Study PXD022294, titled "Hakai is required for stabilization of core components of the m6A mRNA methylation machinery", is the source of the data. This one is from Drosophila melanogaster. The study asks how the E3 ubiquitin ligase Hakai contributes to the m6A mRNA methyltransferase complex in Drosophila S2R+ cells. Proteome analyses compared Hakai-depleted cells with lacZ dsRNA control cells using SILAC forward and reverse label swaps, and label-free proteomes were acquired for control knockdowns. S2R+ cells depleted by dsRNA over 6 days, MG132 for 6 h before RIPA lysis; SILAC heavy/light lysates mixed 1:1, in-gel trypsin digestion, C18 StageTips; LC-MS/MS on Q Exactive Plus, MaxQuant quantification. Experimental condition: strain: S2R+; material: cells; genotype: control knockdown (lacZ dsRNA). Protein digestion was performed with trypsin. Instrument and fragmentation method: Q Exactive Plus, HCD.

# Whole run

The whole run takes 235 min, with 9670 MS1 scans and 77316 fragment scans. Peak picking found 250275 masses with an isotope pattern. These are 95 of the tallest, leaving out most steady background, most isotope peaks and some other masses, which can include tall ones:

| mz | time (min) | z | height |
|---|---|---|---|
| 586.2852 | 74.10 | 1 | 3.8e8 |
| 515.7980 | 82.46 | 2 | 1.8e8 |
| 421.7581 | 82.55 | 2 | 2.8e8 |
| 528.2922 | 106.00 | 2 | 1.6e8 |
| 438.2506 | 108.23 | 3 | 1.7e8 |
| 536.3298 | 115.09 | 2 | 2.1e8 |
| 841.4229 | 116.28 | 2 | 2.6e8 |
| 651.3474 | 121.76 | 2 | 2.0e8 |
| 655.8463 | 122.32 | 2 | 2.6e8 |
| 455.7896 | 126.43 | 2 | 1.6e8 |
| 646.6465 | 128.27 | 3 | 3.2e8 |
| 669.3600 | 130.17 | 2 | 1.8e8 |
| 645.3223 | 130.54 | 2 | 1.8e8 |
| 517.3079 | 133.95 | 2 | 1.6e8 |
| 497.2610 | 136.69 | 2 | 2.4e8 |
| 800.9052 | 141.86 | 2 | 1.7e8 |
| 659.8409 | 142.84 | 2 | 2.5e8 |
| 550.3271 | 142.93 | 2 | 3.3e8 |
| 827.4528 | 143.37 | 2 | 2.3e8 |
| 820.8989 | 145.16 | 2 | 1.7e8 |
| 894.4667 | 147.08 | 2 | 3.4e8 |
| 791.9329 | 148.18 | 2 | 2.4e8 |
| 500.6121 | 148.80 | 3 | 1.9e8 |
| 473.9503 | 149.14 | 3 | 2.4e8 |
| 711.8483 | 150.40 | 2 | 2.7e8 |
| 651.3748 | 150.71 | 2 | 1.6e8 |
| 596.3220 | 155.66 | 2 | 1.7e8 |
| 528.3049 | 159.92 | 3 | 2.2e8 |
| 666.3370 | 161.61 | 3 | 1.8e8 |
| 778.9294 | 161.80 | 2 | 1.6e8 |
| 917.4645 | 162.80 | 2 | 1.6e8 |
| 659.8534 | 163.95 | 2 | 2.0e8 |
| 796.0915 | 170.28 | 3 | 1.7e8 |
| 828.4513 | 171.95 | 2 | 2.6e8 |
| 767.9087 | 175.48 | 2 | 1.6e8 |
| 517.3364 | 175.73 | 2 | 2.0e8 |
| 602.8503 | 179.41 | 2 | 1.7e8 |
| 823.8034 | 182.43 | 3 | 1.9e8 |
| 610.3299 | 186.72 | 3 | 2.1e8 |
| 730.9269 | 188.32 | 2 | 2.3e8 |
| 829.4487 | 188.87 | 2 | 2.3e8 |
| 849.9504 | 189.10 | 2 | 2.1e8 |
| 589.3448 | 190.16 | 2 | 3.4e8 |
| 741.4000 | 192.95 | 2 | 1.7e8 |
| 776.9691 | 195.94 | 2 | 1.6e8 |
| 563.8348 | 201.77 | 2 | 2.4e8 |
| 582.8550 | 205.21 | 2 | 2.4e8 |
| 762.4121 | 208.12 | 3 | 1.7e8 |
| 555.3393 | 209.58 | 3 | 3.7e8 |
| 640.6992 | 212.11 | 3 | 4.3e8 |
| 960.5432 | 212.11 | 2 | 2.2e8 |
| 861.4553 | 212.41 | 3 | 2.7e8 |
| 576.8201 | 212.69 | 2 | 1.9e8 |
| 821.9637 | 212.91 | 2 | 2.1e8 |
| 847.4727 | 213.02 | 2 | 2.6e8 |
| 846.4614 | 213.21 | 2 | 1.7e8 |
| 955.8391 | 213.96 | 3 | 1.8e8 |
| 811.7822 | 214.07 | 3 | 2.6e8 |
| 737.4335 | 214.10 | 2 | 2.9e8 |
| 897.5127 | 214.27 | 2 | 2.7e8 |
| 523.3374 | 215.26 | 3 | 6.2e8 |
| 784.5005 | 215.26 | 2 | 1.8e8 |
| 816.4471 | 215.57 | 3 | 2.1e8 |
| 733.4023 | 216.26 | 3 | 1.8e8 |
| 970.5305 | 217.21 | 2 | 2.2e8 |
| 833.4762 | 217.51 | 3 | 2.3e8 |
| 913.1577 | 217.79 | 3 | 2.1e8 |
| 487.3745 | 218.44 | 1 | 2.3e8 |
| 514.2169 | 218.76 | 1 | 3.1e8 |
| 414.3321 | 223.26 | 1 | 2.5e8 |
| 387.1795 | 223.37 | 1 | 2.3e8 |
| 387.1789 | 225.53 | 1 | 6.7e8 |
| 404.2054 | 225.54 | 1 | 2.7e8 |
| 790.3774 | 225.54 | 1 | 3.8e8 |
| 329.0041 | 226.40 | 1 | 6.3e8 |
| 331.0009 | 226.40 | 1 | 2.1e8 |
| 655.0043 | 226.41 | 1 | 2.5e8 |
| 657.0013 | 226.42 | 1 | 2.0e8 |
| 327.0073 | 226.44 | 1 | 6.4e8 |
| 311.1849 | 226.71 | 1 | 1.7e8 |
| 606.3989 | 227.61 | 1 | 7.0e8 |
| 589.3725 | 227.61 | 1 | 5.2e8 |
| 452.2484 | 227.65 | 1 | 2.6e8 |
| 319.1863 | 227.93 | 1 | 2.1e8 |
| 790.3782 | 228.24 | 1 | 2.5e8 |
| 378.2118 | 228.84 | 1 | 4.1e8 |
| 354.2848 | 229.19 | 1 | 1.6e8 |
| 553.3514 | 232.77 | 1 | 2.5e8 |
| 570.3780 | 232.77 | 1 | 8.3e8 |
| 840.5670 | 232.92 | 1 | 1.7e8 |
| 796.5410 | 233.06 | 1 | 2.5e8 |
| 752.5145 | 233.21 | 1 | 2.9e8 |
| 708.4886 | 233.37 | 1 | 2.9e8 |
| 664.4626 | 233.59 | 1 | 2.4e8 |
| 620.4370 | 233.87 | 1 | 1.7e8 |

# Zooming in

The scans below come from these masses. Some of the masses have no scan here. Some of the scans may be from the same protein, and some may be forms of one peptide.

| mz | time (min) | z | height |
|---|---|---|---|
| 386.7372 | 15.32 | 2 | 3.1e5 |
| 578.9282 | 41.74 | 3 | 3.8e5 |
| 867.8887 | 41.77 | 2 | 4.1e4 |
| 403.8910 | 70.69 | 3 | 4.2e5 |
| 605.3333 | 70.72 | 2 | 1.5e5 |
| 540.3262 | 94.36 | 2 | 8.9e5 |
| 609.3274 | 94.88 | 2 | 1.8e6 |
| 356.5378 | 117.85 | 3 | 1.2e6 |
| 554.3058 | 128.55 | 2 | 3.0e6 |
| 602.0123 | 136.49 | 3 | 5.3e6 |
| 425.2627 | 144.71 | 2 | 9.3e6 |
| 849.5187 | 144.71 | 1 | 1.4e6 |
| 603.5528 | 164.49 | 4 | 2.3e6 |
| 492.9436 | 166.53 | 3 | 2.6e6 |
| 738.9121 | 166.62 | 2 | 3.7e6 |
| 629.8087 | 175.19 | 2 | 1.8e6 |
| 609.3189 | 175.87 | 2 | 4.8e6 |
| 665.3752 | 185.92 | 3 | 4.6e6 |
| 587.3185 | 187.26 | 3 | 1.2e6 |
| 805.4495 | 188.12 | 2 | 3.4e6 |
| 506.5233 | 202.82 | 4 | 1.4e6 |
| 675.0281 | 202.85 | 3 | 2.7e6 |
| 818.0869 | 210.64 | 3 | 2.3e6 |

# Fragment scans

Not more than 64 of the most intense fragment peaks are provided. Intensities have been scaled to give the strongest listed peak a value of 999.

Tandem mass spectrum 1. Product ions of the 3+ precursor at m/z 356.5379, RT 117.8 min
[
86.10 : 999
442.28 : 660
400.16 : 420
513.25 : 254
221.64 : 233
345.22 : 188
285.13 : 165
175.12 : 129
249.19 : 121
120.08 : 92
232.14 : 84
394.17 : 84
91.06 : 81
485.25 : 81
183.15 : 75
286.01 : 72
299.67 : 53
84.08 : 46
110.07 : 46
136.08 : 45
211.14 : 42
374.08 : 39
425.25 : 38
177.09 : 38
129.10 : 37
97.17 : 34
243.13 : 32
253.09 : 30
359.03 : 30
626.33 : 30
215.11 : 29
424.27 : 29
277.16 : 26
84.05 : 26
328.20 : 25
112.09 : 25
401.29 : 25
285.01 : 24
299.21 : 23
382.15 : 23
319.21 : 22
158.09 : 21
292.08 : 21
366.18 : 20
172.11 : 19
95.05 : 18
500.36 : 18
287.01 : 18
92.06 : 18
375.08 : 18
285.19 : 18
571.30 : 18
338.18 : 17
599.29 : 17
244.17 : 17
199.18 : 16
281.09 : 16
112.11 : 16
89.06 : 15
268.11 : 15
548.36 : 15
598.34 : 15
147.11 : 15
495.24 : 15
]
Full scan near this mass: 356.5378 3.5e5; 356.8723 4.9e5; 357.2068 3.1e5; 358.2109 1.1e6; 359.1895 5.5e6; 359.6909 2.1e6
Explained peaks: {"86.10": "imm. L/I", "110.07": "imm. H", "112.09": "imm. R-NH3", "120.08": "imm. F", "158.09": "y1-NH3", "175.12": "y1", "183.15": "IP-CO internal", "211.14": "IP internal", "215.11": "y2-NH3", "221.64": "y4²⁺", "232.14": "y2", "253.09": "HD internal", "285.13": "b2", "328.20": "y3-NH3", "345.22": "y3", "366.18": "HDI internal", "382.15": "b3-H2O", "400.16": "b3", "424.27": "y4-H2O", "425.25": "y4-NH3", "442.28": "y4", "485.25": "a4", "495.24": "b4-H2O", "513.25": "b4", "598.34": "a5", "626.33": "b5"}
Best match: FHDIIPLGR, probability 99%

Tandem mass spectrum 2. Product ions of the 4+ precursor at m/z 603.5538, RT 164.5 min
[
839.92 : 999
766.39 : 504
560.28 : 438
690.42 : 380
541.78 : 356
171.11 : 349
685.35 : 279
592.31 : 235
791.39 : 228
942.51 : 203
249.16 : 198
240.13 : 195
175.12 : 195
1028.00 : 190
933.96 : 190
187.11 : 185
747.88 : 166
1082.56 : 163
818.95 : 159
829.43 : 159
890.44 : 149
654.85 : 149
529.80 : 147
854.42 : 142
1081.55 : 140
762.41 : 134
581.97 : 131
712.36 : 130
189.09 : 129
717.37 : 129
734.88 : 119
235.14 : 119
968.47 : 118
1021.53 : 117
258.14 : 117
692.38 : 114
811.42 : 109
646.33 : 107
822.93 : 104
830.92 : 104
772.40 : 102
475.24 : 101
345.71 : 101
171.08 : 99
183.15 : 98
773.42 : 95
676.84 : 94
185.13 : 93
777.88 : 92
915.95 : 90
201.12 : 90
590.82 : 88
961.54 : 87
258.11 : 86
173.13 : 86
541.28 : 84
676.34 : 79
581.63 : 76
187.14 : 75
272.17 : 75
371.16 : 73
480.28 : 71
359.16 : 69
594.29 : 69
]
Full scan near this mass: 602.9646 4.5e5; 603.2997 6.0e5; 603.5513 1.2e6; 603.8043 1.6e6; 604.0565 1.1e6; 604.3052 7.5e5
Explained peaks: {"171.08": "ST-H2O internal", "171.11": "b2", "173.13": "IS-CO internal", "175.12": "y1", "187.11": "SV internal", "189.09": "ST internal", "201.12": "IS internal", "240.13": "b3-H2O", "258.14": "b3", "371.16": "PSAD internal", "475.24": "y3", "541.28": "y8²⁺", "560.28": "y14³⁺", "590.82": "y9²⁺", "646.33": "y10-NH3²⁺", "654.85": "y10²⁺", "712.36": "y11²⁺", "717.37": "y5", "747.88": "y12²⁺", "791.39": "y13²⁺", "830.92": "y14-H2O²⁺", "839.92": "y14²⁺", "854.42": "y6", "890.44": "y15²⁺", "933.96": "y16²⁺", "968.47": "y7", "1028.00": "y18²⁺", "1081.55": "y8", "1082.56": "y8 isotope"}
Best match: GISVSTSTPSADQVLNHLEHYR, probability 99%

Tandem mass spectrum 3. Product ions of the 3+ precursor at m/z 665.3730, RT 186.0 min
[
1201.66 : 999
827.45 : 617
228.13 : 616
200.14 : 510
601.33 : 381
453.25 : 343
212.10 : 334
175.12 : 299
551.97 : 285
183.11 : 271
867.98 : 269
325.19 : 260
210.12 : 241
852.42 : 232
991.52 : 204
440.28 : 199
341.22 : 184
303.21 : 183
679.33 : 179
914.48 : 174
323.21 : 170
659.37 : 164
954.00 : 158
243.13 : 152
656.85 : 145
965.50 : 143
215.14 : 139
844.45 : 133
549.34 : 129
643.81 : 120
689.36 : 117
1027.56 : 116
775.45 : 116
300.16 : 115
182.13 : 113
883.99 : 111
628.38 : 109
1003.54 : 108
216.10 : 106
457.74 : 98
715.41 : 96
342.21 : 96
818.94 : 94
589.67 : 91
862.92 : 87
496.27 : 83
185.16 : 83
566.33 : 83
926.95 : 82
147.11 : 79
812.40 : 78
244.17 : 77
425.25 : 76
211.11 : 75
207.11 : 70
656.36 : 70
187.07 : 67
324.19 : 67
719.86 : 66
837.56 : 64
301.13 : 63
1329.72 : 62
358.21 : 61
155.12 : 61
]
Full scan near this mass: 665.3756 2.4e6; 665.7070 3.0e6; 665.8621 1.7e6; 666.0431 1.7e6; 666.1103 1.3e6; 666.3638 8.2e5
Explained peaks: {"175.12": "y1", "200.14": "a2", "210.12": "b2-H2O", "211.11": "b2-NH3", "212.10": "PN internal", "228.13": "b2", "323.21": "b3-H2O", "324.19": "b3-NH3", "325.19": "IPN internal", "341.22": "b3", "358.21": "y6²⁺", "453.25": "PNLQ internal", "496.27": "y8²⁺", "551.97": "y14³⁺", "589.67": "y15³⁺", "601.33": "y10²⁺", "628.38": "y5", "656.36": "y11-H2O²⁺", "656.85": "y11-NH3²⁺", "659.37": "precursor-H2O³⁺", "715.41": "y6", "775.45": "b7-H2O", "818.94": "y14-NH3²⁺", "827.45": "y14²⁺", "844.45": "y7", "883.99": "y15²⁺", "991.52": "y8", "1201.66": "y10", "1329.72": "y11"}
Best match: QVIPNLQPLFESPKLDR, probability 99%

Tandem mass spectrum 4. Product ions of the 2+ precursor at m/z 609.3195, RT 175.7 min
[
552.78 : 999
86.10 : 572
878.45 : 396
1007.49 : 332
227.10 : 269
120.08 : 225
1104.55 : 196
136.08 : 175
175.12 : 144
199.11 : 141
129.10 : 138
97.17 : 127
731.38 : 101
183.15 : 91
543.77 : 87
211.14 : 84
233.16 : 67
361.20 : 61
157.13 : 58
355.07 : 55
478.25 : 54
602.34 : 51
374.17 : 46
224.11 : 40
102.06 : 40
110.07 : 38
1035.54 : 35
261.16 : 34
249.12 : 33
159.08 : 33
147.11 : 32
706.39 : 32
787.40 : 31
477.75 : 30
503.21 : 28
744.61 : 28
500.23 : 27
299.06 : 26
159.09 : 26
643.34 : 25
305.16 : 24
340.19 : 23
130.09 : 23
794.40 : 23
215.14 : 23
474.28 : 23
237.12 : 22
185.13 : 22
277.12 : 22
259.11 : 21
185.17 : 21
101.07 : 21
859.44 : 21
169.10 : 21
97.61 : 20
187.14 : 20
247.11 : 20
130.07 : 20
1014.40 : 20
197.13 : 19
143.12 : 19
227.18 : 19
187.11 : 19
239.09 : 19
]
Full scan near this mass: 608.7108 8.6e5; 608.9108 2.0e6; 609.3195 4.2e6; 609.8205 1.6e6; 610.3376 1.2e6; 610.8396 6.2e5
Explained peaks: {"86.10": "imm. L/I", "101.07": "imm. Q", "102.06": "imm. E", "120.08": "imm. F", "159.09": "imm. W", "175.12": "y1", "183.15": "a2", "199.11": "PE-CO internal", "211.14": "b2", "227.10": "PE internal", "249.12": "EF-CO internal", "259.11": "EF-H2O internal", "277.12": "EF internal", "340.19": "b3", "361.20": "y2", "374.17": "PEF internal", "474.28": "y3", "503.21": "PEFE internal", "543.77": "y8-H2O²⁺", "552.78": "y8²⁺", "602.34": "y4", "731.38": "y5", "878.45": "y6", "1007.49": "y7", "1104.55": "y8"}
Best match: IPEFEQLWR, probability 99%

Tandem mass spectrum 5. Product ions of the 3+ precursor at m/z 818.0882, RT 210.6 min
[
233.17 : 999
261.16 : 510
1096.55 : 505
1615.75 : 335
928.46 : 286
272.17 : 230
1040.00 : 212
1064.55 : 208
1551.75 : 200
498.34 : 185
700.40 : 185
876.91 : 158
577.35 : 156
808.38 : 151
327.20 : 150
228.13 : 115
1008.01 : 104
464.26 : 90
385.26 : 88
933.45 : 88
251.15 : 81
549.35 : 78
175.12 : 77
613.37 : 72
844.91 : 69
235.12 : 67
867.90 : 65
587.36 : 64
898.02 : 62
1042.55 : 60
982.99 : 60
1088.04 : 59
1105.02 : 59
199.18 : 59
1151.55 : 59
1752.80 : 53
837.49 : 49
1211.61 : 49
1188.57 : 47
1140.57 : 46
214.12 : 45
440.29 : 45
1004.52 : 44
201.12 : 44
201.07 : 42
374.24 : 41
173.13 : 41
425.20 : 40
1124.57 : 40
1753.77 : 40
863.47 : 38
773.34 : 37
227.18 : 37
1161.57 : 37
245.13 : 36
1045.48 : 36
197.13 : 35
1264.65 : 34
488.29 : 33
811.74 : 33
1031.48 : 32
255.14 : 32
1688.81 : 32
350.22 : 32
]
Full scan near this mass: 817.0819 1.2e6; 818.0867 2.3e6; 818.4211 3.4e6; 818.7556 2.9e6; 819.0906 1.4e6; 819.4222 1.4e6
Explained peaks: {"175.12": "y1", "199.18": "II-CO internal", "214.12": "NV internal", "227.18": "II internal", "228.13": "IN internal", "233.17": "a2", "235.12": "HP internal", "251.15": "IH internal", "255.14": "y2-NH3", "261.16": "b2", "272.17": "y2", "327.20": "INV internal", "350.22": "VIH internal", "374.24": "b3", "385.26": "y3", "440.29": "IINV internal", "464.26": "NVIH internal", "488.29": "b4", "498.34": "y4", "587.36": "b5", "613.37": "y5", "700.40": "y6", "808.38": "y13²⁺", "844.91": "y14-CH4SO²⁺", "867.90": "y14-H2O²⁺", "876.91": "y14²⁺", "928.46": "y7", "933.45": "y15²⁺", "982.99": "y16²⁺", "1008.01": "y17-CH4SO²⁺", "1031.48": "y17-NH3²⁺", "1040.00": "y17²⁺", "1064.55": "y18-CH4SO²⁺", "1088.04": "y18-NH3²⁺", "1096.55": "y18²⁺", "1124.57": "y9-CH4SO", "1188.57": "y9", "1551.75": "y13-CH4SO", "1615.75": "y13", "1688.81": "y14-CH4SO", "1752.80": "y14"}
Best match: FIINVIHPTNDM(+15.99)LC(+125.05)SDIIPR, probability 90%

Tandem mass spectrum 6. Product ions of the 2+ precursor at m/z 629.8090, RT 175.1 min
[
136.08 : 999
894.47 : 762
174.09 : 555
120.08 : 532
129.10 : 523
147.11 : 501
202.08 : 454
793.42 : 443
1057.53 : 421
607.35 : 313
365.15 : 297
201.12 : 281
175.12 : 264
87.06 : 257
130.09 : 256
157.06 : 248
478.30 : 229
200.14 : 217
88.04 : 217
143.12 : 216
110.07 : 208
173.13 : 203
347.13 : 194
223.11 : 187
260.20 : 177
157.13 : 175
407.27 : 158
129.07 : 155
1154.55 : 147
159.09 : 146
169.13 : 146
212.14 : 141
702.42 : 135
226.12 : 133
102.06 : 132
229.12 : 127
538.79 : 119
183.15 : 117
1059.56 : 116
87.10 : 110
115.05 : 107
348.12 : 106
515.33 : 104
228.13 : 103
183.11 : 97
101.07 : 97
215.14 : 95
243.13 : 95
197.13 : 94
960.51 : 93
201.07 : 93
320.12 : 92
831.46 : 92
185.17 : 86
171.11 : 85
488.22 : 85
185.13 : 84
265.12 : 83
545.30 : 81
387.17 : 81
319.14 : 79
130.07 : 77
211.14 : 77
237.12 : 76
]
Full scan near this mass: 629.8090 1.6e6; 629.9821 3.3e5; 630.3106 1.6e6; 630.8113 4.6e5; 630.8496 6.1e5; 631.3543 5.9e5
Explained peaks: {"87.06": "a1", "102.06": "imm. E", "120.08": "imm. F", "129.10": "y1-H2O", "130.09": "y1-NH3", "136.08": "imm. Y", "147.11": "y1", "159.09": "imm. W", "174.09": "a2", "202.08": "b2", "237.12": "YT-CO internal", "260.20": "y2", "265.12": "YT internal", "347.13": "b3-H2O", "348.12": "b3-NH3", "365.15": "b3", "387.17": "WEA internal", "407.27": "y3", "478.30": "y4", "488.22": "TWEA internal", "607.35": "y5", "793.42": "y6", "894.47": "y7", "1057.53": "y8"}
Best match: NSYTWEAFLK, probability 99%

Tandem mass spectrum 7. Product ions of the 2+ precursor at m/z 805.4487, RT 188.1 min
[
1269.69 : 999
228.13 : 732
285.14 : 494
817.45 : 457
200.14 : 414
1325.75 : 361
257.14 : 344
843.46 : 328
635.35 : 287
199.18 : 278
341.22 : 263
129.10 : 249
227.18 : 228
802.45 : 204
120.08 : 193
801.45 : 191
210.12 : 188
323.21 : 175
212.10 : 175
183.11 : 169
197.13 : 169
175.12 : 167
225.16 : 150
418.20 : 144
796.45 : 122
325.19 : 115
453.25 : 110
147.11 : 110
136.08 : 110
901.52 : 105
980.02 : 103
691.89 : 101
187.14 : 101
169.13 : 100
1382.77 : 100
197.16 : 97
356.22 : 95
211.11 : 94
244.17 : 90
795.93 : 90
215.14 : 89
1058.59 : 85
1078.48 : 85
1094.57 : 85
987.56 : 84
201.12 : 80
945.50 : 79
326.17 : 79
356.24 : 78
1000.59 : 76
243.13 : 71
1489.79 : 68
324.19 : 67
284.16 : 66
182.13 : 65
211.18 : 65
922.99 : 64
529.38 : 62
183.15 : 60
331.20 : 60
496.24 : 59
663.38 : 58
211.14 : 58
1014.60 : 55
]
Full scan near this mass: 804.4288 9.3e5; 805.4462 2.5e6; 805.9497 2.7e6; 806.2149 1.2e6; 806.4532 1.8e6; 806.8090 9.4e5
Compared with scan 3, this peptide measures about 384.21 Da lighter. Recurring here: scan 3's b2 and b3. Shifted by that mass, divided by the ion's charge: that scan's y5 to 244.17 (y2 here), y6 to 331.20 (y3 here), y10 to 817.45 (y7 here), y11 to 945.50 (y8 here), y14²⁺ to 635.35 (y11²⁺ here).
Explained peaks: {"120.08": "imm. F", "129.10": "y1-H2O", "147.11": "y1", "183.15": "IP-CO internal", "200.14": "a2", "210.12": "b2-H2O", "211.11": "b2-NH3", "211.14": "IP internal", "212.10": "PN internal", "228.13": "b2", "244.17": "y2", "323.21": "b3-H2O", "324.19": "b3-NH3", "325.19": "IPN internal", "331.20": "y3", "341.22": "b3", "453.25": "PNLQ internal", "635.35": "y11²⁺", "663.38": "PNLQPL internal", "691.89": "y12²⁺", "796.45": "precursor-H2O²⁺", "817.45": "y7", "945.50": "y8", "1058.59": "y9", "1269.69": "y11", "1382.77": "y12"}
Best match: QVIPNLQPLFESPK, probability 99%

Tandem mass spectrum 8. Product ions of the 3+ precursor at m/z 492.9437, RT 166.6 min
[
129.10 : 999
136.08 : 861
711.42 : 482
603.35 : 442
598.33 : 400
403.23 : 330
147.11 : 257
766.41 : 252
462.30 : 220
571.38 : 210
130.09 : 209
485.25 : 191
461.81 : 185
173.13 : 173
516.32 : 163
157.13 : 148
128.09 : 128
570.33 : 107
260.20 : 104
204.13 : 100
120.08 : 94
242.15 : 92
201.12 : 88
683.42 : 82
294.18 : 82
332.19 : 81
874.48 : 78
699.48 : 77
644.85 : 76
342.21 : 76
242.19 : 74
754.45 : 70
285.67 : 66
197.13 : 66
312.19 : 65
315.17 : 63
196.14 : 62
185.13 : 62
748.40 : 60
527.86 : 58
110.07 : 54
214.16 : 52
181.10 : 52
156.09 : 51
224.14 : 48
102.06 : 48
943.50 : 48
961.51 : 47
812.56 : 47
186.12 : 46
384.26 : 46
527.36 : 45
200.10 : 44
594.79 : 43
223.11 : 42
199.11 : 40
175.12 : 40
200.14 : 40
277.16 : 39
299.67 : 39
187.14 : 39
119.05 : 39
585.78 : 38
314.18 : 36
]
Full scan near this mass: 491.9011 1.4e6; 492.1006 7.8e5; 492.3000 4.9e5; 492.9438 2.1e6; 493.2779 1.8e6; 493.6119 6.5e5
Explained peaks: {"129.10": "y1-H2O", "130.09": "y1-NH3", "136.08": "imm. Y", "147.11": "y1", "173.13": "SI-CO internal", "186.12": "a2", "200.10": "AQ internal", "201.12": "SI internal", "204.13": "y2", "277.16": "LY internal", "299.67": "b5²⁺", "314.18": "y3-H2O", "315.17": "y3-NH3", "332.19": "y3", "403.23": "y4", "485.25": "b4", "516.32": "y5", "570.33": "a5", "598.33": "b5", "603.35": "y6", "683.42": "a6", "711.42": "b6", "748.40": "y7-H2O", "766.41": "y7", "874.48": "b7", "943.50": "b8-H2O", "961.51": "b8"}
Best match: NVRDILYSIAQGK, probability 99%
Likely co-fragmented peptide: ALKAEQIKYENLLQLKPTILK, charge 5, m/z 491.70; its peaks: b2 185.13, y2 260.20, b4 384.26, y5 571.38, y6 699.48, b7 754.45, y7 812.56

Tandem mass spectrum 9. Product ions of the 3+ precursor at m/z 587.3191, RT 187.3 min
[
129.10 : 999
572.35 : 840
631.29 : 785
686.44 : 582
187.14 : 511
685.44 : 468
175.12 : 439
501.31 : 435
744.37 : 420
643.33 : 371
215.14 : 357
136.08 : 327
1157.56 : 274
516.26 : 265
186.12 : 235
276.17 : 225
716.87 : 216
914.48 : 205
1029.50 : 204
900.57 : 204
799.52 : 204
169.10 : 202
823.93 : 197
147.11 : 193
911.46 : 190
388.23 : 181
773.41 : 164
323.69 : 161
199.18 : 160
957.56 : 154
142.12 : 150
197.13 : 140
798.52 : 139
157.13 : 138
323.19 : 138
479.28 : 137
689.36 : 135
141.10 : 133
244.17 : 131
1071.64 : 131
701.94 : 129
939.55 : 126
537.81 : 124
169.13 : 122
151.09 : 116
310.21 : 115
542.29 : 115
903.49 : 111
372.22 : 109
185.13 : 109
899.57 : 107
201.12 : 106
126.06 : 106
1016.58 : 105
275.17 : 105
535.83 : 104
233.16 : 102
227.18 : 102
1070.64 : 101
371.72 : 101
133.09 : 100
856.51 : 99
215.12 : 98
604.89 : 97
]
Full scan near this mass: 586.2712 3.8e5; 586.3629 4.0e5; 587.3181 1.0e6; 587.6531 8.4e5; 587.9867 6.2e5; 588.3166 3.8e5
Explained peaks: {"175.12": "y1", "187.14": "a2", "197.13": "b2-H2O", "215.14": "b2", "310.21": "b3-H2O", "516.26": "y3", "631.29": "y4", "643.33": "y10²⁺", "716.87": "y11²⁺", "744.37": "y5", "773.41": "y12²⁺", "823.93": "y13²⁺", "903.49": "b8", "914.48": "y7", "1016.58": "b9", "1029.50": "y8", "1157.56": "y9"}
Best match: LTIFKQDGLIDC(+125.05)IR, probability 99%

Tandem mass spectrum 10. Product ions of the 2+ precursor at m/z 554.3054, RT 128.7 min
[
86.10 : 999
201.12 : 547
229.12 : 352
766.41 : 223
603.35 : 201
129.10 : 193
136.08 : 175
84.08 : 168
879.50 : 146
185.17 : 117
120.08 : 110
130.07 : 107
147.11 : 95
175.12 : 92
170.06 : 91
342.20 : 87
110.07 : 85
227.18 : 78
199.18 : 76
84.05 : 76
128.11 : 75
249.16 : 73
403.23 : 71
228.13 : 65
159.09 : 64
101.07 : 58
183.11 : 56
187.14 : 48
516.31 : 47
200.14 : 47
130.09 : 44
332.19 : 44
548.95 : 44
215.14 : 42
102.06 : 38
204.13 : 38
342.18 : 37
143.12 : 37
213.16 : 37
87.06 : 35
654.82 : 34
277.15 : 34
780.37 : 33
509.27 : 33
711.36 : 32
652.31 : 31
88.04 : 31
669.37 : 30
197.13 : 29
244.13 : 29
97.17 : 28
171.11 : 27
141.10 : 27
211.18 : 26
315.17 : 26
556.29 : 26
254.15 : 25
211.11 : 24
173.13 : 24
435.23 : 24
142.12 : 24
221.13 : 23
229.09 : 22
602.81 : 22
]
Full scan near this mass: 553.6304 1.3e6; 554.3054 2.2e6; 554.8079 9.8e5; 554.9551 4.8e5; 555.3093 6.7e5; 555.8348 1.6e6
Relative to scan 8, the neutral mass is about 369.21 Da lighter. Shared peaks include scan 8's y1, y2, y3, y4, y5, y6 and y7. Moved by the same mass: scan 8's b5 to 229.12 (b2 here), b6 to 342.20 (b3 here).
Explained peaks: {"84.05": "imm. Q-NH3", "84.08": "imm. K-NH3", "86.10": "imm. L/I", "88.04": "a1", "101.07": "imm. Q", "129.10": "y1-H2O", "130.09": "y1-NH3", "136.08": "imm. Y", "147.11": "y1", "199.18": "IL-CO internal", "201.12": "a2", "204.13": "y2", "211.11": "b2-H2O", "227.18": "IL internal", "229.12": "b2", "249.16": "LY-CO internal", "277.15": "LY internal", "315.17": "y3-NH3", "332.19": "y3", "342.20": "b3", "403.23": "y4", "516.31": "y5", "603.35": "y6", "766.41": "y7", "879.50": "y8"}
Best match: DILYSIAQGK, probability 99%

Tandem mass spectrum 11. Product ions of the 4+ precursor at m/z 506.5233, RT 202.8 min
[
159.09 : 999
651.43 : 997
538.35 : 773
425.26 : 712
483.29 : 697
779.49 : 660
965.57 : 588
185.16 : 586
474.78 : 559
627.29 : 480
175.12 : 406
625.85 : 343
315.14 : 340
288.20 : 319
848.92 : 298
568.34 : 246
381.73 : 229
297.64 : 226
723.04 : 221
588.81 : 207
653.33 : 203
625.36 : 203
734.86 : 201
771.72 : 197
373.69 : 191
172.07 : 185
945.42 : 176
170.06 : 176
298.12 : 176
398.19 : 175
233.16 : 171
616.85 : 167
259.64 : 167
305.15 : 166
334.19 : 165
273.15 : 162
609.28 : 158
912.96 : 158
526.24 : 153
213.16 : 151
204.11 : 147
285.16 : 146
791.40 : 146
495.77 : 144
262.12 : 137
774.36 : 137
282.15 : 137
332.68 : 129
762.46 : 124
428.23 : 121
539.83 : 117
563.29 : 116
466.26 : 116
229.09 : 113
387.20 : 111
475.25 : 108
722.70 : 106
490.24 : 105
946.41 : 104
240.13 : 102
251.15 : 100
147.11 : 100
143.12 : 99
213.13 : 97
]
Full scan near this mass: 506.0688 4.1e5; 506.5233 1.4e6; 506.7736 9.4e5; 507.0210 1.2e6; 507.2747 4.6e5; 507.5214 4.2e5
Explained peaks: {"159.09": "imm. W", "172.07": "NG internal", "175.12": "y1", "213.13": "y3²⁺", "251.15": "LH internal", "262.12": "FN internal", "285.16": "NGI internal", "288.20": "y2", "305.15": "b5-H2O²⁺", "315.14": "WQ internal", "334.19": "b3-CH4SO", "381.73": "y6-NH3²⁺", "398.19": "b3", "425.26": "y3", "428.23": "IWQ internal", "466.26": "y11³⁺", "474.78": "y7-NH3²⁺", "483.29": "y7²⁺", "526.24": "b4", "538.35": "y4", "539.83": "y8²⁺", "563.29": "b5-CH4SO", "568.34": "y9²⁺", "609.28": "b5-H2O", "616.85": "y10-NH3²⁺", "625.36": "y10²⁺", "627.29": "b5", "651.43": "y5", "734.86": "b12-NH3²⁺", "762.46": "y6-NH3", "774.36": "b6", "779.49": "y6", "791.40": "b13-NH3²⁺", "945.42": "b8", "965.57": "y7"}
Best match: M(+15.99)LHQTFNGIWQLLHIR, probability 99%

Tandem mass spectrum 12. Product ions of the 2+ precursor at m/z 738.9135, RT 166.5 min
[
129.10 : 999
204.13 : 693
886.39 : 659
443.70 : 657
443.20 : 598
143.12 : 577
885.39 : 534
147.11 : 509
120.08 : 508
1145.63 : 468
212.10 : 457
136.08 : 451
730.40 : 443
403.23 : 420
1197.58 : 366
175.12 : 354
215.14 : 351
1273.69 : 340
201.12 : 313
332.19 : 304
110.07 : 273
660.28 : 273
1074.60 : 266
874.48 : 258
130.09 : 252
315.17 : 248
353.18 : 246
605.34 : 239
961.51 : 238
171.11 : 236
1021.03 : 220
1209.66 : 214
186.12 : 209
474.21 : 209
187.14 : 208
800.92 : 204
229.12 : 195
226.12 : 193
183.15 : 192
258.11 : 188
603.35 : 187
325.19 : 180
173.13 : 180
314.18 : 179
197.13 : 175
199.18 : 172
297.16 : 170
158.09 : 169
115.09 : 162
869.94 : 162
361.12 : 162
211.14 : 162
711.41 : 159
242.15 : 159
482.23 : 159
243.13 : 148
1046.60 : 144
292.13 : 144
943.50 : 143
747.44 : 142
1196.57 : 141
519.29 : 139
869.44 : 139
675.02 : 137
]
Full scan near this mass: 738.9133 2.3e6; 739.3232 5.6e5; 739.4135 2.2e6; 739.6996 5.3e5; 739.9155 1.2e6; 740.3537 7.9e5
The same neutral mass as scan 8, in a different charge state and at about the same time. Shared peaks include scan 8's b6, b7, b8, y1, y2, y3, y4 and y6.
Explained peaks: {"129.10": "y1-H2O", "130.09": "y1-NH3", "136.08": "imm. Y", "147.11": "y1", "186.12": "a2", "204.13": "y2", "314.18": "y3-H2O", "315.17": "y3-NH3", "332.19": "y3", "403.23": "y4", "603.35": "y6", "711.41": "b6", "730.40": "precursor-NH3²⁺", "874.48": "b7", "943.50": "b8-H2O", "961.51": "b8", "1046.60": "a9", "1074.60": "b9", "1145.63": "b10", "1273.69": "b11"}
Best match: NVRDILYSIAQGK, probability 99%

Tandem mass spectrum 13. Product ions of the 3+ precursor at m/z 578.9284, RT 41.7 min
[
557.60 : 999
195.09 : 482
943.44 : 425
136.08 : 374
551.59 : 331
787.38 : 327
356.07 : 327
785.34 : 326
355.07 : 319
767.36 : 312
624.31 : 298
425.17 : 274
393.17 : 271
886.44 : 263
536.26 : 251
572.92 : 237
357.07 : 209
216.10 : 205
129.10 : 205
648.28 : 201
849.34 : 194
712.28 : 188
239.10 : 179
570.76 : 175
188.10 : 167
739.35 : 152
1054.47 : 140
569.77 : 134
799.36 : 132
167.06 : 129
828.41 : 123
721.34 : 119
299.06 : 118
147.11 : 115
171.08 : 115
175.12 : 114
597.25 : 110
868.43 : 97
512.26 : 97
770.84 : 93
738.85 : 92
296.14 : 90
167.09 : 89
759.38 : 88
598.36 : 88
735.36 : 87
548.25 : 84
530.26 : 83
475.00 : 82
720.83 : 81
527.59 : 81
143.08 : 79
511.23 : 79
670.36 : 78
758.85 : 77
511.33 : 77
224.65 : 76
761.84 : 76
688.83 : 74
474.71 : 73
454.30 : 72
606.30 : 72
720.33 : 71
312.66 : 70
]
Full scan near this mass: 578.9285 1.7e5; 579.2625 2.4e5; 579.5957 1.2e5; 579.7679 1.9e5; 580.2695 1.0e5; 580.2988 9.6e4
Explained peaks: {"136.08": "imm. Y", "167.09": "a2", "175.12": "y1", "195.09": "b2", "296.14": "b3", "312.66": "b7²⁺", "393.17": "y6-CH4SO²⁺", "425.17": "y6²⁺", "474.71": "y7²⁺", "511.23": "b6", "512.26": "b10²⁺", "557.60": "precursor-CH4SO³⁺", "569.77": "b11²⁺", "572.92": "precursor-H2O³⁺", "597.25": "y4", "606.30": "b7-H2O", "624.31": "b7", "648.28": "y5-CH4SO", "712.28": "y5", "720.33": "y12²⁺", "720.83": "y12²⁺ isotope", "721.34": "y12²⁺ 2nd isotope", "738.85": "y13-CH4SO²⁺", "739.35": "y13-CH4SO²⁺ isotope", "759.38": "a8", "761.84": "y13-H2O²⁺", "767.36": "y14-CH4SO²⁺", "770.84": "y13²⁺", "785.34": "y6-CH4SO", "787.38": "b8", "799.36": "y14²⁺", "849.34": "y6", "868.43": "b9-H2O", "886.44": "b9"}
Best match: HGTGTGLYVHDM(+15.99)M(+15.99)QR, probability 99%
Likely co-fragmented peptide: NTDDDSGPPIK, charge 2, m/z 579.77; its peaks: y1 147.11, b2 216.10, y4 454.30, y5 511.33, y6 598.36, y8 828.41, y9 943.44

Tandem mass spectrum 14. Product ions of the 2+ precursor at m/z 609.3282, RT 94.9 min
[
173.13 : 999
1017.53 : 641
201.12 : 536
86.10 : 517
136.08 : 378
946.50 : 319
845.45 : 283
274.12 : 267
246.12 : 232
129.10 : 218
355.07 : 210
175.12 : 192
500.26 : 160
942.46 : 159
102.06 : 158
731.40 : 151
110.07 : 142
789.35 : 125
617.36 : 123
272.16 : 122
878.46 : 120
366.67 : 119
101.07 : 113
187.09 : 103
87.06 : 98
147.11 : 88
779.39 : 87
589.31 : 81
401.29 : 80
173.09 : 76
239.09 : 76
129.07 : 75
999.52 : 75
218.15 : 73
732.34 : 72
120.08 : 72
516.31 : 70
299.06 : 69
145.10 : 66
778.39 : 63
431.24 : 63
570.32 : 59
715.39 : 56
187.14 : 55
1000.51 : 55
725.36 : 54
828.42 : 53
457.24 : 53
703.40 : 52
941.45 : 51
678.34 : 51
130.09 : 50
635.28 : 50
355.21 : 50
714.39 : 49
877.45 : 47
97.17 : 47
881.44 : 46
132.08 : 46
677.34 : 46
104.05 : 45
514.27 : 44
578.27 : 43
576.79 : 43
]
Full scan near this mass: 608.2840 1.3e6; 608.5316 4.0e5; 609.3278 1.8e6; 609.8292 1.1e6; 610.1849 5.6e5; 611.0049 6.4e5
Explained peaks: {"86.10": "imm. L/I", "87.06": "imm. N", "145.10": "AT-CO internal", "173.09": "AT internal", "173.13": "a2", "175.12": "y1", "201.12": "b2", "272.16": "b3", "401.29": "y3", "500.26": "y9-H2O²⁺", "516.31": "y4", "617.36": "y5", "714.39": "y6-NH3", "731.40": "y6", "828.42": "y7-NH3", "845.45": "y7", "946.50": "y8", "999.52": "y9-H2O", "1000.51": "y9-NH3", "1017.53": "y9"}
Best match: SIATNNTDLLR, probability 99%

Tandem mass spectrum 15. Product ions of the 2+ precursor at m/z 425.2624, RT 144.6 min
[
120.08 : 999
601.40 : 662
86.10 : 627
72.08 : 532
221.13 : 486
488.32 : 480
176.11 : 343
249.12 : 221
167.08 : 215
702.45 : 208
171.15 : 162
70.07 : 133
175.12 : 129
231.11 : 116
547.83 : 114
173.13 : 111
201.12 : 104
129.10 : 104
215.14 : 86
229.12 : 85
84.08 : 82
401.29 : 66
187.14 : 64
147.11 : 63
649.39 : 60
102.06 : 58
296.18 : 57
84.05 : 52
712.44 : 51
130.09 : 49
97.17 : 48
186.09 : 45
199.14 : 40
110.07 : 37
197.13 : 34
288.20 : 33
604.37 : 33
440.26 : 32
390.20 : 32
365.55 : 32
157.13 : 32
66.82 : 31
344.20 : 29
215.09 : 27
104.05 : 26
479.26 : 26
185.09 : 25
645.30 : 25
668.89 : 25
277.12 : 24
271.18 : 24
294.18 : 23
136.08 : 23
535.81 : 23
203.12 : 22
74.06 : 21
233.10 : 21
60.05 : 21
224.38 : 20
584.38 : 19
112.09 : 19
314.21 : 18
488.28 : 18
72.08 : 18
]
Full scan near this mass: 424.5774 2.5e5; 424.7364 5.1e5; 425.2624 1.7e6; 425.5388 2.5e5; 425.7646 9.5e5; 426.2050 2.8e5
Explained peaks: {"60.05": "imm. S", "74.06": "imm. T", "86.10": "imm. L/I", "112.09": "imm. R-NH3", "120.08": "imm. F", "173.13": "IS-CO internal", "175.12": "y1", "187.14": "TI-CO internal", "197.13": "TI-H2O internal", "201.12": "IS internal", "215.14": "TI internal", "221.13": "a2", "231.11": "b2-H2O", "249.12": "b2", "271.18": "y2-NH3", "288.20": "y2", "314.21": "ISL internal", "344.20": "b3-H2O", "401.29": "y3", "488.32": "y4", "584.38": "y5-NH3", "601.40": "y5", "702.45": "y6"}
Best match: FTISLIR, probability 99%

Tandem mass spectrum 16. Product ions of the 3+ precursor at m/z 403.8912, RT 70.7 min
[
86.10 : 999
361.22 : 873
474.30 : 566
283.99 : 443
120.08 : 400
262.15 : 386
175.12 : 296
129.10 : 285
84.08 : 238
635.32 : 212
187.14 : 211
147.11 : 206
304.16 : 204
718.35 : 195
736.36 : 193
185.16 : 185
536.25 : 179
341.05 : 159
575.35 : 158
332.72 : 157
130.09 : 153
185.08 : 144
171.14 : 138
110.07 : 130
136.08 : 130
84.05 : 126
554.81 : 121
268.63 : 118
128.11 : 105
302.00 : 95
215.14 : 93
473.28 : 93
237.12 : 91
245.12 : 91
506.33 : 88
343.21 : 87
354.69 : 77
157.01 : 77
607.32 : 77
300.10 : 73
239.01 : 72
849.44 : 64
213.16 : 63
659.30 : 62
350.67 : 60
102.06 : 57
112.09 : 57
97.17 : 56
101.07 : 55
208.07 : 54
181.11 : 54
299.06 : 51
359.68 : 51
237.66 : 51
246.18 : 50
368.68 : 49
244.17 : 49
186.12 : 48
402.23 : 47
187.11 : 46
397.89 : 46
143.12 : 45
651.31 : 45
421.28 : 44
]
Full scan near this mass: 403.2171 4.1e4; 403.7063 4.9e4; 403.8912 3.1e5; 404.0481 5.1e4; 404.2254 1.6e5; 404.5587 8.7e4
Explained peaks: {"86.10": "imm. L/I", "112.09": "imm. R-NH3", "136.08": "imm. Y", "175.12": "y1", "181.11": "y3²⁺", "185.16": "LV-CO internal", "187.11": "VS internal", "187.14": "TL-CO internal", "213.16": "LV internal", "215.14": "TL internal", "237.12": "a2", "237.66": "y4²⁺", "245.12": "y2-NH3", "262.15": "y2", "268.63": "b4²⁺", "343.21": "y3-H2O", "359.68": "b6-H2O²⁺", "361.22": "y3", "368.68": "b6²⁺", "397.89": "precursor-H2O³⁺", "473.28": "y8²⁺", "474.30": "y4", "536.25": "b4", "554.81": "y9²⁺", "575.35": "y5", "607.32": "a5", "635.32": "b5", "718.35": "b6-H2O", "736.36": "b6", "849.44": "b7"}
Best match: TYRDVTLVSR, probability 99%

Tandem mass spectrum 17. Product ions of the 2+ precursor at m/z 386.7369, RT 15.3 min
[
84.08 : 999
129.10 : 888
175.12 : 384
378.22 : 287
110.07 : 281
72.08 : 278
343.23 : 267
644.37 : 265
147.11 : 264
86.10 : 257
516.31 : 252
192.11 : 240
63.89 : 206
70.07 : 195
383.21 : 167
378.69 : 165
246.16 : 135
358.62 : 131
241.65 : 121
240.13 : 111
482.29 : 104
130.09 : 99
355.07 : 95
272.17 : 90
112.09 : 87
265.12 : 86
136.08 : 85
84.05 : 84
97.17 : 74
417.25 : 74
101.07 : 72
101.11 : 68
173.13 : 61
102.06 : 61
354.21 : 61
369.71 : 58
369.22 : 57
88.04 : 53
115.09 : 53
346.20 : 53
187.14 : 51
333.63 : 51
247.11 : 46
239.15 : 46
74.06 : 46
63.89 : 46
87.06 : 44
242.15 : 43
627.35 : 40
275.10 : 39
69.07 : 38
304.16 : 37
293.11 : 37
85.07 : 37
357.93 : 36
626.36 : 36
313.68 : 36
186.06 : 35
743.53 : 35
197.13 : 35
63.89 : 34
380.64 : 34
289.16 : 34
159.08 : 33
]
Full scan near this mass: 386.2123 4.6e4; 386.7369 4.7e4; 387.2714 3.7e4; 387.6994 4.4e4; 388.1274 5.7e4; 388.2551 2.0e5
Explained peaks: {"70.07": "imm. P", "84.05": "imm. Q-NH3", "84.08": "imm. K-NH3", "101.07": "imm. Q", "101.11": "a1", "129.10": "y1-H2O", "130.09": "y1-NH3", "147.11": "y1", "239.15": "b2-H2O", "240.13": "b2-NH3", "313.68": "b6²⁺", "354.21": "b3", "378.22": "precursor-NH3²⁺", "516.31": "y5", "626.36": "b6", "627.35": "y6-NH3", "644.37": "y6"}
Best match: KQPGSKK, probability 60%

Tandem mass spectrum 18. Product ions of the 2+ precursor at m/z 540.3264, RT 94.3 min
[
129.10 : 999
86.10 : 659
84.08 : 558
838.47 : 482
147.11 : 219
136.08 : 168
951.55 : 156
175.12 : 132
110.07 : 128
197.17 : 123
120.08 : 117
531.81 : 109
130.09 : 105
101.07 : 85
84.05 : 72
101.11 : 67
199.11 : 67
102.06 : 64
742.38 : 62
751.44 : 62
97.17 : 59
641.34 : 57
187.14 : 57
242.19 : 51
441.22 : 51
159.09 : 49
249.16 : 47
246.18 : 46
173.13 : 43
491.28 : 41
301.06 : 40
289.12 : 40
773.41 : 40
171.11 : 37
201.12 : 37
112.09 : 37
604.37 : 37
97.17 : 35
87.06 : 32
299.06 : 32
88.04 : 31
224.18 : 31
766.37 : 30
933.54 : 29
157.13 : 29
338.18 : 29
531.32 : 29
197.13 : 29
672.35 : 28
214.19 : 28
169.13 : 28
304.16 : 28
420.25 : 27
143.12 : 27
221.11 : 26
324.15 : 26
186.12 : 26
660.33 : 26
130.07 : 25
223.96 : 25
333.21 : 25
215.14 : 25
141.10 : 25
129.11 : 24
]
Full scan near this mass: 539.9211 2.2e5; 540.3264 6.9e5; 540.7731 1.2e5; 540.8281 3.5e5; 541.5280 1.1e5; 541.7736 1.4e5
Explained peaks: {"84.08": "imm. K-NH3", "86.10": "imm. L/I", "101.11": "a1", "120.08": "imm. F", "129.10": "y1-H2O", "130.09": "y1-NH3", "147.11": "y1", "214.19": "a2", "224.18": "b2-H2O", "242.19": "b2", "246.18": "y2", "333.21": "y3", "420.25": "y4", "491.28": "y5", "531.32": "precursor-H2O²⁺", "531.81": "precursor-NH3²⁺", "604.37": "y6", "751.44": "y7", "838.47": "y8", "933.54": "b9", "951.55": "y9"}
Best match: KISFLASSVK, probability 99%

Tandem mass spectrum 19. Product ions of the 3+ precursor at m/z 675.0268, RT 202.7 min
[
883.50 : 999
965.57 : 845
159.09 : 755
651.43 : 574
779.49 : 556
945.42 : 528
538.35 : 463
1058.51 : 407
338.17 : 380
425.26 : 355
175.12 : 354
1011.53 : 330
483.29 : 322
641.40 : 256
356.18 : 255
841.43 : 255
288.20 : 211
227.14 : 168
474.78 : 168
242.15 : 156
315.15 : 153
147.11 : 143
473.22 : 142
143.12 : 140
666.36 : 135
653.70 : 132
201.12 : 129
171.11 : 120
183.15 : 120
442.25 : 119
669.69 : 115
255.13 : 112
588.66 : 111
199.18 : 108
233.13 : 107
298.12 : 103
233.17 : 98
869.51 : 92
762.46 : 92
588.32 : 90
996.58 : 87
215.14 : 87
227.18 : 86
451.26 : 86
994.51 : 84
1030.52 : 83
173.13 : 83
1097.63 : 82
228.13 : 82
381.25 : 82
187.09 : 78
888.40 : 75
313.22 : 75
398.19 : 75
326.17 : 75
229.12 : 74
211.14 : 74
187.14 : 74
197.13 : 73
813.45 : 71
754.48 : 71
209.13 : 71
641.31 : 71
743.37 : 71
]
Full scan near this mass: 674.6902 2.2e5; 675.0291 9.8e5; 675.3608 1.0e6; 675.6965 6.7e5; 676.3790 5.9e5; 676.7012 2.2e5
Same neutral mass as scan 11, at another charge and at about the same time. Recurring here: scan 11's y1, y2, y3, y4, y5, y6, y7 and y7²⁺.
Explained peaks: {"143.12": "GI-CO internal", "159.09": "imm. W", "171.11": "GI internal", "175.12": "y1", "197.13": "b2-CH4SO", "199.18": "LL-CO internal", "227.18": "LL internal", "233.13": "a2", "242.15": "QL internal", "288.20": "y2", "315.15": "WQ internal", "398.19": "b3", "425.26": "y3", "473.22": "b8²⁺", "474.78": "y7-NH3²⁺", "483.29": "y7²⁺", "538.35": "y4", "588.32": "y14³⁺", "588.66": "y14³⁺ isotope", "651.43": "y5", "653.70": "precursor-CH4SO³⁺", "743.37": "b12²⁺", "762.46": "y6-NH3", "779.49": "y6", "813.45": "y13²⁺", "888.40": "b7", "945.42": "b8", "965.57": "y7", "994.51": "b9-CH4SO", "1030.52": "a9", "1058.51": "b9"}
Best match: M(+15.99)LHQTFNGIWQLLHIR, probability 99%

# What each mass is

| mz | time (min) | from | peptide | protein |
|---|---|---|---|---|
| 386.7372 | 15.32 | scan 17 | KQPGSKK (uncertain) | IntS3, if the peptide is right |
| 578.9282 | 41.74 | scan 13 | HGTGTGLYVHDM(+15.99)M(+15.99)QR | IntS3 |
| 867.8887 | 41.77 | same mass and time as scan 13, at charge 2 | HGTGTGLYVHDM(+15.99)M(+15.99)QR | IntS3 |
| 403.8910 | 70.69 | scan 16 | TYRDVTLVSR | IntS3 |
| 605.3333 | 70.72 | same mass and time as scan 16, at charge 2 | TYRDVTLVSR | IntS3 |
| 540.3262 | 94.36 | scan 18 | KISFLASSVK | IntS3 |
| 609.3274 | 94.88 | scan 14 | SIATNNTDLLR | IntS3 |
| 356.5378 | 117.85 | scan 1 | FHDIIPLGR | IntS3 |
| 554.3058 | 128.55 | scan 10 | DILYSIAQGK | IntS3 |
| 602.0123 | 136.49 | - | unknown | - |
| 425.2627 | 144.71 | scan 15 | FTISLIR | IntS3 |
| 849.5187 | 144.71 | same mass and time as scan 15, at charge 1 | FTISLIR | IntS3 |
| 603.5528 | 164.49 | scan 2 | GISVSTSTPSADQVLNHLEHYR | IntS3 |
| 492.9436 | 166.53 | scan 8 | NVRDILYSIAQGK | IntS3 |
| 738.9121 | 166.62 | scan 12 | NVRDILYSIAQGK | IntS3 |
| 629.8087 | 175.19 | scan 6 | NSYTWEAFLK | IntS3 |
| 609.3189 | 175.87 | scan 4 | IPEFEQLWR | IntS3 |
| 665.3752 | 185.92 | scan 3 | QVIPNLQPLFESPKLDR | IntS3 |
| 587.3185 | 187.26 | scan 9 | LTIFKQDGLIDC(+125.05)IR | IntS3 |
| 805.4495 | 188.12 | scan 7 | QVIPNLQPLFESPK | IntS3 |
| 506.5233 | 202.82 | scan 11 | M(+15.99)LHQTFNGIWQLLHIR | IntS3 |
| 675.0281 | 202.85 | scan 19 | M(+15.99)LHQTFNGIWQLLHIR | IntS3 |
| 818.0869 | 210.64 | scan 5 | FIINVIHPTNDM(+15.99)LC(+125.05)SDIIPR | IntS3 |

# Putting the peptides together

- Scans 1, 2, 3, 4, 5, 6, 7, 8, 9, 10, 11, 12, 13, 14, 15, 16, 18 and 19: 16 peptides of Integrator complex subunit 3 (IntS3, Q7PLS8). These scans cover residues 85-94, 212-218, 221-229, 241-249, 257-272, 289-298, 329-348, 444-460, 598-607, 767-777, 787-813, 930-951 and 956-970 of its 1068 residues. Scan 17 may belong here too.